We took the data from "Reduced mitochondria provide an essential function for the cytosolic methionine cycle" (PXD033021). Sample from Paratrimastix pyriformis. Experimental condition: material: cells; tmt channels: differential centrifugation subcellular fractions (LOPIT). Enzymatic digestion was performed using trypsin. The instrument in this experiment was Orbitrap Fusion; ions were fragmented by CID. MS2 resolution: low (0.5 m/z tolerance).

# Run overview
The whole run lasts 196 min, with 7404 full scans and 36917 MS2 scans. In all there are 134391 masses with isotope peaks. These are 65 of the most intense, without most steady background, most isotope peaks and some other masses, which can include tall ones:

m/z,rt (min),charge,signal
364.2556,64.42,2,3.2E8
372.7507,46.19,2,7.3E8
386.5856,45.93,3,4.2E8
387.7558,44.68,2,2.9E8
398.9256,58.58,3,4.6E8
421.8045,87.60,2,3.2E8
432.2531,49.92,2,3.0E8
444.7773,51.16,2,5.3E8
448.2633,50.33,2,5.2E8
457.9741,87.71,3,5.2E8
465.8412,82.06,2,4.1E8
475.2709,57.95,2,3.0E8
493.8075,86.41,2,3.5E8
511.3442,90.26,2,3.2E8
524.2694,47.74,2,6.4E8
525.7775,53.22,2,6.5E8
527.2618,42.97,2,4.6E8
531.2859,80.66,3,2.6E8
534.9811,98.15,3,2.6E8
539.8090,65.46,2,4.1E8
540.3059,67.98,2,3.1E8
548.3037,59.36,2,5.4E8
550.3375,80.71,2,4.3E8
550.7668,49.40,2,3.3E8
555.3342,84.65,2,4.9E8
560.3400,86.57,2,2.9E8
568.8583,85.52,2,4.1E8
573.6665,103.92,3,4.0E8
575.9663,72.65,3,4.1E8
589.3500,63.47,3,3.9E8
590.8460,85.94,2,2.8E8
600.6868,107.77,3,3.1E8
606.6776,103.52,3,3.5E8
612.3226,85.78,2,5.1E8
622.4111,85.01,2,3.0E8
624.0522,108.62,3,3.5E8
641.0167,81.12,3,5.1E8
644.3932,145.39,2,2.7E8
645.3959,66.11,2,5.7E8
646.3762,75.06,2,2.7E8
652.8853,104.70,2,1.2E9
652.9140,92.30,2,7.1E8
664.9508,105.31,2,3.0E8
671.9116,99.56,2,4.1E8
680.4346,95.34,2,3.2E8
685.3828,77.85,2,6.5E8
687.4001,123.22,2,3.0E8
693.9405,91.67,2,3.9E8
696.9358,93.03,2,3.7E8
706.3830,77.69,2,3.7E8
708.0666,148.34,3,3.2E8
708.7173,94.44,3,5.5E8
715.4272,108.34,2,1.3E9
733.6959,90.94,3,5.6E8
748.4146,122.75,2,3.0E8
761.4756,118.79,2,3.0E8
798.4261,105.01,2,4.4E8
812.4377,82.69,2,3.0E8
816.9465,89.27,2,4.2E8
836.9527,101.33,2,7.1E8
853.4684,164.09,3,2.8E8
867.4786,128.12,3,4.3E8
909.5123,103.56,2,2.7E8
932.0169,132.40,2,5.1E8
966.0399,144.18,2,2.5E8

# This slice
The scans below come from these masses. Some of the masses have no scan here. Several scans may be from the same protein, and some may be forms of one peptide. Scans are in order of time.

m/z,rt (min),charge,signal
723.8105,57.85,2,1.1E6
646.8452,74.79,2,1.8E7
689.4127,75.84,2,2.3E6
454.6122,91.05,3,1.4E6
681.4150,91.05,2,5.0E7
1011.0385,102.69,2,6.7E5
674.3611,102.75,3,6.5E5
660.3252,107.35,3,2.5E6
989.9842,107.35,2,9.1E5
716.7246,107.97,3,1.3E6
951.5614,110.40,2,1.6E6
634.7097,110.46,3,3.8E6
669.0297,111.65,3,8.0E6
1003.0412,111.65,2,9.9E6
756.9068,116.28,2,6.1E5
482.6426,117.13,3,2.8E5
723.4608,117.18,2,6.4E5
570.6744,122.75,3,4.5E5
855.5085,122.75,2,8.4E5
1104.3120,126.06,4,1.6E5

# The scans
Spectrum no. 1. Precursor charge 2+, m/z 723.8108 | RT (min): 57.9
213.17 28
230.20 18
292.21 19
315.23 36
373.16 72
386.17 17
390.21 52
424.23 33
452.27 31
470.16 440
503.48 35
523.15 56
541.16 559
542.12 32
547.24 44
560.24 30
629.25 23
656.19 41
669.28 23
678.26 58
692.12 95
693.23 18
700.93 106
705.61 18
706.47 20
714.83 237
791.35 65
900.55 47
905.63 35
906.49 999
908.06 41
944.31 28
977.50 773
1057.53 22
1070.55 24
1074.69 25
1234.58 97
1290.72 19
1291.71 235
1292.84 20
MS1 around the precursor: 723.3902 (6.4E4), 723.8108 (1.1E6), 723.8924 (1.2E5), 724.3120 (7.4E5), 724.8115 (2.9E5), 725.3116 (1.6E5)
Matched peaks: 213.17 = y(2); 373.16 = y(3); 470.16 = y(4); 541.16 = y(5); 656.19 = y(6); 944.31 = y(9); 1057.53 = y(10); 390.21 = b(1); 503.48 = b(2); 560.24 = b(3); 791.35 = b(5); 906.49 = b(6); 977.50 = b(7); 1074.69 = b(8); 1234.58 = b(9); 1291.71 = b(10); 452.27 = y(4)-H2O; 523.15 = y(5)-H2O; 692.12 = a(4); 714.83 = parent-H2O^2; 542.12 = y(5) iso1; 1292.84 = b(10) iso1
Best hit: (tmt)-C(cam)LGC(cam)ADAPC(cam)GH
Reliability: near certain, 99%
Runners-up: none found
Protein: dihydropyrimidine dehydrogenase (NADP(+)) (PAPYR_7651, A0ABQ8UI72)

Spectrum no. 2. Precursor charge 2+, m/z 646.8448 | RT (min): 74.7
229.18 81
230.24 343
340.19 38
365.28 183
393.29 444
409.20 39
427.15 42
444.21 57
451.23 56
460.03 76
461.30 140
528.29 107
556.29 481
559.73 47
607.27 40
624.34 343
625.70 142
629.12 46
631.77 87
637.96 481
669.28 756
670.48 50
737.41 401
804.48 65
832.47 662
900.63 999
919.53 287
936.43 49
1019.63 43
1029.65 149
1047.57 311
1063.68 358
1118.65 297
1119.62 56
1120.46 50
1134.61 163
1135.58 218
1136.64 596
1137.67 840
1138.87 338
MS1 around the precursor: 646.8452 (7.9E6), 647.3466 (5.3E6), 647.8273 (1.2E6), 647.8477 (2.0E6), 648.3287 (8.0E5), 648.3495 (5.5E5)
Matched peaks: 461.30 = y(4); 624.34 = y(5); 737.41 = y(6); 900.63 = y(7); 393.29 = b(1); 556.29 = b(2); 669.28 = b(3); 832.47 = b(4); 919.53 = b(5); 1047.57 = b(6); 1118.65 = b(7); 229.18 = y(2)-NH3; 444.21 = y(4)-NH3; 607.27 = y(5)-NH3; 1029.65 = b(6)-H2O; 365.28 = a(1); 528.29 = a(2); 804.48 = a(4); 1019.63 = a(6); 637.96 = parent-H2O^2; 1119.62 = b(7) iso1
Best hit: (tmt)-YYLYSQAR
Reliability: near certain, 99%
Runners-up: none found
Protein: dihydropyrimidine dehydrogenase (NADP(+)) (PAPYR_7651, A0ABQ8UI72)

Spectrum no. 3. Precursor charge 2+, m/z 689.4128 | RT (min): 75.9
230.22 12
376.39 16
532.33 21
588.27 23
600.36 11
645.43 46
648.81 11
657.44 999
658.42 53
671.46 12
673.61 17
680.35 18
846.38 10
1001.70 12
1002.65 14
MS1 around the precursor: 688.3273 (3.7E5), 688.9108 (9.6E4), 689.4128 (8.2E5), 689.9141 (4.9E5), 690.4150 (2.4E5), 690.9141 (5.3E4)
Matched peaks: 376.39 = y(1); 532.33 = y(3); 645.43 = y(4); 1002.65 = b(7)
Best hit: (tmt)-M(ox)VQELGVK(tmt)
Reliability: very likely, 90%
Runners-up: none found
Protein: dihydropyrimidine dehydrogenase (NADP(+)) (PAPYR_7651, A0ABQ8UI72)

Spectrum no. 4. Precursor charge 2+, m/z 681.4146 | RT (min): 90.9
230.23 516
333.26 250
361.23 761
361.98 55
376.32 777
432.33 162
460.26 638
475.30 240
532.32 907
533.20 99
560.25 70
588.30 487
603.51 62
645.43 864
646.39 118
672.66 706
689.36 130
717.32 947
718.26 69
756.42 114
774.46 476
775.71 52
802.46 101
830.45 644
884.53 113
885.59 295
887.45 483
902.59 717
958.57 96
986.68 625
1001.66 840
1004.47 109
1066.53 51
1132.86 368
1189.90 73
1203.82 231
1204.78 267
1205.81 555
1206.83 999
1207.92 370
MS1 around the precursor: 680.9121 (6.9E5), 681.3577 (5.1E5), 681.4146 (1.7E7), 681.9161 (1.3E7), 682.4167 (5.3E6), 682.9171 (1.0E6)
Compared with scan 3, the neutral mass is about 16.00 Da lighter. Recurring here: that scan's y(1), y(3) and y(4).
Matched peaks: 376.32 = y(1); 475.30 = y(2); 532.32 = y(3); 645.43 = y(4); 774.46 = y(5); 902.59 = y(6); 1001.66 = y(7); 361.23 = b(1); 460.26 = b(2); 588.30 = b(3); 717.32 = b(4); 830.45 = b(5); 887.45 = b(6); 756.42 = y(5)-H2O; 884.53 = y(6)-H2O; 885.59 = y(6)-NH3; 333.26 = a(1); 432.33 = a(2); 560.25 = a(3); 689.36 = a(4); 802.46 = a(5); 958.57 = a(7); 672.66 = parent-H2O^2; 533.20 = y(3) iso1; 646.39 = y(4) iso1; 718.26 = b(4) iso1
Best hit: (tmt)-MVQELGVK(tmt)
Reliability: near certain, 99%
Runners-up: none found
Protein: dihydropyrimidine dehydrogenase (NADP(+)) (PAPYR_7651, A0ABQ8UI72)

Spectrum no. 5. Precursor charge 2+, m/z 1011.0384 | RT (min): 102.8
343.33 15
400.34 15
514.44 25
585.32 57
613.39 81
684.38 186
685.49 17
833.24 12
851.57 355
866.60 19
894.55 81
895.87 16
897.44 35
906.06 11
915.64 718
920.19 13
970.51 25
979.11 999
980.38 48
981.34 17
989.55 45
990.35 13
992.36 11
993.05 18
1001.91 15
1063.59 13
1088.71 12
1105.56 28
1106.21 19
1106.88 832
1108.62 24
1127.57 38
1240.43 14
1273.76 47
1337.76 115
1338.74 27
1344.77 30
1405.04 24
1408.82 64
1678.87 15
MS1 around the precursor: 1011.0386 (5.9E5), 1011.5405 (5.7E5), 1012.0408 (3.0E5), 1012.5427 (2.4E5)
Matched peaks: 915.64 = y(8); 1127.57 = y(10); 1337.76 = y(12); 1408.82 = y(13); 343.33 = b(1); 400.34 = b(2); 514.44 = b(4); 613.39 = b(5); 684.38 = b(6); 894.55 = b(8); 1106.88 = b(10); 1405.04 = b(13); 897.44 = y(8)-H2O; 1088.71 = b(10)-H2O; 1273.76 = b(12)-NH3; 585.32 = a(5); 685.49 = b(6) iso1; 1338.74 = y(12) iso1
Best hit: (tmt)-LGGGVAPLPDPSNPTM(ox)PR
Reliability: near certain, 99%
Runners-up: none found
Protein: dihydropyrimidine dehydrogenase (NADP(+)) (PAPYR_7651, A0ABQ8UI72)

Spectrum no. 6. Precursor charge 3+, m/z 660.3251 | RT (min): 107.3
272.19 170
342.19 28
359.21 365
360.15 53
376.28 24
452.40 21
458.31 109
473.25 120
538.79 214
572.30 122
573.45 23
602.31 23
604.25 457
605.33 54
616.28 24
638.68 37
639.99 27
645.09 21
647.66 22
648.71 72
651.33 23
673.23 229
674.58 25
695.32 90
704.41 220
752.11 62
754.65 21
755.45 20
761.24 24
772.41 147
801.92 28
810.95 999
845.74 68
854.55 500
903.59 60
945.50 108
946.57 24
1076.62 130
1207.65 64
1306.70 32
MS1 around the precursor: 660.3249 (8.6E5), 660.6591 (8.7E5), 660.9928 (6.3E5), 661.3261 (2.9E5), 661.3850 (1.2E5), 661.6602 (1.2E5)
Matched peaks: 272.19 = y(2); 359.21 = y(3); 458.31 = y(4); 572.30 = y(5); 673.23 = y(6); 772.41 = y(7); 903.59 = y(8); 452.40 = y(8)^2; 639.99 = y(11)^2; 945.50 = b(6); 473.25 = b(6)^2; 1076.62 = b(7); 538.79 = b(7)^2; 1207.65 = b(8); 1306.70 = b(9); 704.41 = b(10)^2; 810.95 = b(12)^2; 854.55 = b(13)^2; 342.19 = y(3)-NH3; 695.32 = b(10)-H2O^2; 801.92 = b(12)-H2O^2; 604.25 = b(8)^2 or b(3); 360.15 = y(3) iso1; 573.45 = y(5) iso1; 946.57 = b(6) iso1
Best hit: (tmt)-TLC(cam)PDEMMVTNVSPR
Reliability: near certain, 99%
Runners-up: none found
Protein: dihydropyrimidine dehydrogenase (NADP(+)) (PAPYR_7651, A0ABQ8UI72)

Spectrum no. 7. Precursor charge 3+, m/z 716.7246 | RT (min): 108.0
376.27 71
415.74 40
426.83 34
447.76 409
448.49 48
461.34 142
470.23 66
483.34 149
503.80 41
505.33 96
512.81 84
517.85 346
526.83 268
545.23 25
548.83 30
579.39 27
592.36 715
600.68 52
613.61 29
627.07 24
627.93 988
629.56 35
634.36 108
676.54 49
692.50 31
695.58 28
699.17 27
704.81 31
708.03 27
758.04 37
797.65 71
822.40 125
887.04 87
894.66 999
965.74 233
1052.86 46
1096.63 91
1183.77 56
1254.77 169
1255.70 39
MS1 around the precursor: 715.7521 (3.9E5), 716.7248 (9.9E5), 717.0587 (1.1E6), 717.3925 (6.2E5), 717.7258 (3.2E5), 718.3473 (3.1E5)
Matched peaks: 376.27 = y(1); 505.33 = y(2); 634.36 = y(3); 797.65 = y(4); 894.66 = y(5); 447.76 = y(5)^2; 965.74 = y(6); 483.34 = y(6)^2; 1096.63 = y(7); 548.83 = y(7)^2; 579.39 = b(3); 692.50 = b(4); 426.83 = b(5)^2; 1052.86 = b(7); 526.83 = b(7)^2; 1183.77 = b(8); 592.36 = b(8)^2; 1254.77 = b(9); 627.93 = b(9)^2; 676.54 = b(10)^2; 758.04 = b(11)^2; 822.40 = b(12)^2; 887.04 = b(13)^2; 461.34 = b(6)-H2O^2; 517.85 = b(7)-H2O^2; 1255.70 = b(9) iso1
Best hit: (tmt)-HIVIC(cam)SIMAPYEEK(tmt)
Reliability: near certain, 99%
Runners-up: none found
Protein: dihydropyrimidine dehydrogenase (NADP(+)) (PAPYR_7651, A0ABQ8UI72)

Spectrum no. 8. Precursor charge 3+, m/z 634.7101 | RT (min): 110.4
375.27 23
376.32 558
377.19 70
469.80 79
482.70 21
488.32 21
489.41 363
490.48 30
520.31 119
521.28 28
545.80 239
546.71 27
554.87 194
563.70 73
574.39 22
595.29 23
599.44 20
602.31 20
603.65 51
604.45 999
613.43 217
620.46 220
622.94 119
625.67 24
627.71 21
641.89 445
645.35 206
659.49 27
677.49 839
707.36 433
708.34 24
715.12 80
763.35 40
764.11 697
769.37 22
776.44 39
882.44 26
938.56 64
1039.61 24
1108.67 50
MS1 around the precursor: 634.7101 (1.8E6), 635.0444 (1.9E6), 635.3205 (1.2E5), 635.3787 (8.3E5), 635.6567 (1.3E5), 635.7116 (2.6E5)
Matched peaks: 376.32 = y(1); 489.41 = y(2); 620.46 = y(3); 677.49 = y(4); 776.44 = y(5); 574.39 = b(4); 645.35 = b(5); 938.56 = b(8); 469.80 = b(8)^2; 1039.61 = b(9); 520.31 = b(9)^2; 613.43 = b(11)^2; 641.89 = b(12)^2; 707.36 = b(13)^2; 764.11 = b(14)^2; 659.49 = y(4)-H2O; 1108.67 = b(10)-H2O; 554.87 = b(10)-H2O^2; 604.45 = b(11)-H2O^2; 377.19 = y(1) iso1; 490.48 = y(2) iso1
Best hit: (tmt)-GLSSAPPVTSVGMIK(tmt)
Reliability: near certain, 99%
Runners-up: none found
Protein: dihydropyrimidine dehydrogenase (NADP(+)) (PAPYR_7651, A0ABQ8UI72)

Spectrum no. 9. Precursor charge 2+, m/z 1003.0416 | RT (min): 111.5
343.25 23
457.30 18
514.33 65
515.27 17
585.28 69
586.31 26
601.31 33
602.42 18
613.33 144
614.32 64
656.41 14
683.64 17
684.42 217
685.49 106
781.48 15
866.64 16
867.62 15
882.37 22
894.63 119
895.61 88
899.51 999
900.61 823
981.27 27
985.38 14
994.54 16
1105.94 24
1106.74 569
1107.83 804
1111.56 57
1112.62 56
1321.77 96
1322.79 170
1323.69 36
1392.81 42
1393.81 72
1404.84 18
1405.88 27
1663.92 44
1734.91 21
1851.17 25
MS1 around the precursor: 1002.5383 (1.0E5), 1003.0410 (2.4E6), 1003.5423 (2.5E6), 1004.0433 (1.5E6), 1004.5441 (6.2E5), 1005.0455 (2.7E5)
Relative to scan 5, this peptide measures about 15.99 Da lighter. The peaks in common include scan 5's b(1), b(4), b(5), b(6), b(8), b(10) and b(13). Shifted by that mass: scan 5's y(8) to 899.51, y(10) to 1111.56, y(12) to 1321.77, y(13) to 1392.81.
Matched peaks: 601.31 = y(5); 899.51 = y(8); 1111.56 = y(10); 1321.77 = y(12); 1392.81 = y(13); 343.25 = b(1); 457.30 = b(3); 514.33 = b(4); 613.33 = b(5); 684.42 = b(6); 781.48 = b(7); 894.63 = b(8); 1106.74 = b(10); 1404.84 = b(13); 882.37 = y(8)-NH3; 585.28 = a(5); 515.27 = b(4) iso1; 614.32 = b(5) iso1; 685.49 = b(6) iso1
Best hit: (tmt)-LGGGVAPLPDPSNPTMPR
Reliability: near certain, 99%
Runners-up: none found
Protein: dihydropyrimidine dehydrogenase (NADP(+)) (PAPYR_7651, A0ABQ8UI72)

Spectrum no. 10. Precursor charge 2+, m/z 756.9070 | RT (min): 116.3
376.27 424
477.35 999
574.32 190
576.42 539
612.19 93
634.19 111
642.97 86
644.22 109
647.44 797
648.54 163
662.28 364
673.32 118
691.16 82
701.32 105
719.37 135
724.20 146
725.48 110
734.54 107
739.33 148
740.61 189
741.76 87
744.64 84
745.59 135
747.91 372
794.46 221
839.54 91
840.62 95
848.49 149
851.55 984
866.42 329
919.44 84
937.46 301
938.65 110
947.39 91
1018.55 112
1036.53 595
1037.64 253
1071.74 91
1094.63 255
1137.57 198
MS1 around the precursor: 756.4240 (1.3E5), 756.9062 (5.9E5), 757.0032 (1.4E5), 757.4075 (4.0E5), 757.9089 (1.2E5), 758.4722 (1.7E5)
Matched peaks: 376.27 = y(1); 477.35 = y(2); 576.42 = y(3); 647.44 = y(4); 794.46 = y(5); 851.55 = y(6); 1037.64 = y(7); 1094.63 = y(8); 662.28 = b(6); 719.37 = b(7); 866.42 = b(8); 937.46 = b(9); 1036.53 = b(10); 1137.57 = b(11); 644.22 = b(6)-H2O; 701.32 = b(7)-H2O; 848.49 = b(8)-H2O; 919.44 = b(9)-H2O; 1018.55 = b(10)-H2O; 747.91 = parent-H2O^2; 648.54 = y(4) iso1; 938.65 = b(9) iso1
Best hit: AFAEGWGFAVTK(tmt)
Reliability: near certain, 99%
Runners-up: none found
Protein: dihydropyrimidine dehydrogenase (NADP(+)) (PAPYR_7651, A0ABQ8UI72)

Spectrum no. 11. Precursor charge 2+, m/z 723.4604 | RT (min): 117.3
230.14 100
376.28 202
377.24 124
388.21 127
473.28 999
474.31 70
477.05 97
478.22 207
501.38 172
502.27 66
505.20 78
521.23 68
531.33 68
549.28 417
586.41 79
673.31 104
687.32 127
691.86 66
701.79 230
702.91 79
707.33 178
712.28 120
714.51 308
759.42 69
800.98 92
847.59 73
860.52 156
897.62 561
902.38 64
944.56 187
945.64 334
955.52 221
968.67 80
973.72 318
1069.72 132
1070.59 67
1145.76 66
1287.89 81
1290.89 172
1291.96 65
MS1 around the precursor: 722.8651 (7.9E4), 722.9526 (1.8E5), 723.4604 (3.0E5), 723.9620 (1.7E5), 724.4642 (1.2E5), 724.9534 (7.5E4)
Matched peaks: 376.28 = y(1); 473.28 = y(2); 586.41 = y(3); 687.32 = y(4); 897.62 = y(6); 968.67 = y(7); 1069.72 = y(8); 377.24 = b(1); 478.22 = b(2); 549.28 = b(3); 759.42 = b(5); 860.52 = b(6); 973.72 = b(7); 531.33 = b(3)-H2O; 955.52 = b(7)-H2O; 521.23 = a(3); 945.64 = a(7); 714.51 = parent-H2O^2; 474.31 = y(2) iso1
Best hit: (tmt)-FTAPLTIPK(tmt)
Reliability: near certain, 99%
Runners-up: none found
Protein: dihydropyrimidine dehydrogenase (NADP(+)) (PAPYR_7651, A0ABQ8UI72)

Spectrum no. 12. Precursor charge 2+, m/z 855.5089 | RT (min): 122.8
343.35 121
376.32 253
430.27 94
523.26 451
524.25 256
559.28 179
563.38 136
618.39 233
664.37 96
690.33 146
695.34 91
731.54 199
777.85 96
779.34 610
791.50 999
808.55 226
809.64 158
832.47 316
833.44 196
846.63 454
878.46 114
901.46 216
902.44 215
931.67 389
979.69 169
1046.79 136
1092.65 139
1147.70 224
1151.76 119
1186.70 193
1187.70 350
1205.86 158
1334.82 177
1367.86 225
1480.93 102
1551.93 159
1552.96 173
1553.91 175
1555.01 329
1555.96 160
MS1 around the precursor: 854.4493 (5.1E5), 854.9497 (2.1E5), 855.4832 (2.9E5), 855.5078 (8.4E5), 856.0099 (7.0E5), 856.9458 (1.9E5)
Matched peaks: 376.32 = y(1); 618.39 = y(3); 731.54 = y(4); 832.47 = y(5); 931.67 = y(6); 1046.79 = y(7); 1147.70 = y(8); 1367.86 = y(10); 343.35 = b(1); 563.38 = b(3); 664.37 = b(4); 779.34 = b(5); 878.46 = b(6); 979.69 = b(7); 1092.65 = b(8); 1205.86 = b(9); 1334.82 = b(10); 1187.70 = b(9)-H2O; 846.63 = parent-H2O^2; 833.44 = y(5) iso1
Best hit: (tmt)-LGYTDVTILEK(tmt)
Reliability: near certain, 99%
Runners-up: none found
Protein: dihydropyrimidine dehydrogenase (NADP(+)) (PAPYR_7651, A0ABQ8UI72)

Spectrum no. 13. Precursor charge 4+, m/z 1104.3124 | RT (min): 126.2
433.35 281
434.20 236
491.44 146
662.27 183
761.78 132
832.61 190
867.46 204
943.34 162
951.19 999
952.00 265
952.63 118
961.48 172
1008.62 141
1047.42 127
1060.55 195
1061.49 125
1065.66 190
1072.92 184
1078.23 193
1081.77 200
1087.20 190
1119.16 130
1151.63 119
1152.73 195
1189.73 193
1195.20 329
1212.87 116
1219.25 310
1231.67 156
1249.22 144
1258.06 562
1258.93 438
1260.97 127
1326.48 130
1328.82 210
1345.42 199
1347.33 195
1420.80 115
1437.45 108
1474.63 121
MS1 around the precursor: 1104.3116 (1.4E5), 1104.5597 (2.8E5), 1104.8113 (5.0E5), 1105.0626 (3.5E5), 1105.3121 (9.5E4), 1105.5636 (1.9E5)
Matched peaks: 433.35 = y(2); 662.27 = y(4); 832.61 = y(6); 961.48 = y(7); 1060.55 = y(8); 1087.20 = y(20)^2; 1258.06 = y(23)^2; 867.46 = b(6); 491.44 = b(7)^2; 951.19 = b(15)^2; 1195.20 = b(19)^2; 1345.42 = b(23)^2; 1437.45 = b(25)^2; 1119.16 = b(30)^3; 1347.33 = b(37)^3; 1078.23 = y(20)-H2O^2; 1420.80 = y(26)-H2O^2; 1061.49 = y(8) iso1
Best hit: (tmt)-GRLPVN(deam)NQTMQSTQDPMIFAGGDLAGSHSIVEAVNDGK(tmt)
Reliability: likely, 65%
Runners-up: (tmt)-GRLPVNN(deam)QTMQSTQDPMIFAGGDLAGSHSIVEAVNDGK(tmt), long shot, 10%
The doubt is over which residue is modified.
Protein: dihydropyrimidine dehydrogenase (NADP(+)) (PAPYR_7651, A0ABQ8UI72), if the peptide is right

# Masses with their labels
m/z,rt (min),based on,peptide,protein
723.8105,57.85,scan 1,(tmt)-C(cam)LGC(cam)ADAPC(cam)GH,dihydropyrimidine dehydrogenase (NADP(+)) (A0ABQ8UI72)
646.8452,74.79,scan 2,(tmt)-YYLYSQAR,dihydropyrimidine dehydrogenase (NADP(+)) (A0ABQ8UI72)
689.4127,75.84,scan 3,(tmt)-M(ox)VQELGVK(tmt),dihydropyrimidine dehydrogenase (NADP(+)) (A0ABQ8UI72)
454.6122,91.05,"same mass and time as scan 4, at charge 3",(tmt)-MVQELGVK(tmt),dihydropyrimidine dehydrogenase (NADP(+)) (A0ABQ8UI72)
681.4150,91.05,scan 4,(tmt)-MVQELGVK(tmt),dihydropyrimidine dehydrogenase (NADP(+)) (A0ABQ8UI72)
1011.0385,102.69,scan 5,(tmt)-LGGGVAPLPDPSNPTM(ox)PR,dihydropyrimidine dehydrogenase (NADP(+)) (A0ABQ8UI72)
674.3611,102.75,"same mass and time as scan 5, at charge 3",(tmt)-LGGGVAPLPDPSNPTM(ox)PR,dihydropyrimidine dehydrogenase (NADP(+)) (A0ABQ8UI72)
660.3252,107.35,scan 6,(tmt)-TLC(cam)PDEMMVTNVSPR,dihydropyrimidine dehydrogenase (NADP(+)) (A0ABQ8UI72)
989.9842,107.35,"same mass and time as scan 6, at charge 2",(tmt)-TLC(cam)PDEMMVTNVSPR,dihydropyrimidine dehydrogenase (NADP(+)) (A0ABQ8UI72)
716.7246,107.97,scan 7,(tmt)-HIVIC(cam)SIMAPYEEK(tmt),dihydropyrimidine dehydrogenase (NADP(+)) (A0ABQ8UI72)
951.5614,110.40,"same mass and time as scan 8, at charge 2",(tmt)-GLSSAPPVTSVGMIK(tmt),dihydropyrimidine dehydrogenase (NADP(+)) (A0ABQ8UI72)
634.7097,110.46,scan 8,(tmt)-GLSSAPPVTSVGMIK(tmt),dihydropyrimidine dehydrogenase (NADP(+)) (A0ABQ8UI72)
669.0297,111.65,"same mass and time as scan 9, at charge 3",(tmt)-LGGGVAPLPDPSNPTMPR,dihydropyrimidine dehydrogenase (NADP(+)) (A0ABQ8UI72)
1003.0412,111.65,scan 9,(tmt)-LGGGVAPLPDPSNPTMPR,dihydropyrimidine dehydrogenase (NADP(+)) (A0ABQ8UI72)
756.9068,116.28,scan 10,AFAEGWGFAVTK(tmt),dihydropyrimidine dehydrogenase (NADP(+)) (A0ABQ8UI72)
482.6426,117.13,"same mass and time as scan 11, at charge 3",(tmt)-FTAPLTIPK(tmt),dihydropyrimidine dehydrogenase (NADP(+)) (A0ABQ8UI72)
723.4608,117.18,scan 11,(tmt)-FTAPLTIPK(tmt),dihydropyrimidine dehydrogenase (NADP(+)) (A0ABQ8UI72)
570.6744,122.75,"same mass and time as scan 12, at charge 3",(tmt)-LGYTDVTILEK(tmt),dihydropyrimidine dehydrogenase (NADP(+)) (A0ABQ8UI72)
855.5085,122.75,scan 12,(tmt)-LGYTDVTILEK(tmt),dihydropyrimidine dehydrogenase (NADP(+)) (A0ABQ8UI72)
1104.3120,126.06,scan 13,(tmt)-GRLPVN(deam)NQTMQSTQDPMIFAGGDLAGSHSIVEAVNDGK(tmt) (uncertain),"dihydropyrimidine dehydrogenase (NADP(+)) (A0ABQ8UI72), if the peptide is right"

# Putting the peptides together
- Scans 1, 2, 3, 4, 5, 6, 7, 8, 9, 10, 11 and 12: 10 peptides of dihydropyrimidine dehydrogenase (NADP(+)) (PAPYR_7651, A0ABQ8UI72). These scans cover residues 78-88, 202-212, 240-247, 492-509, 533-547, 549-575, 620-633, 836-843 and 866-874 of its 1017 residues. Scan 13 may belong here too.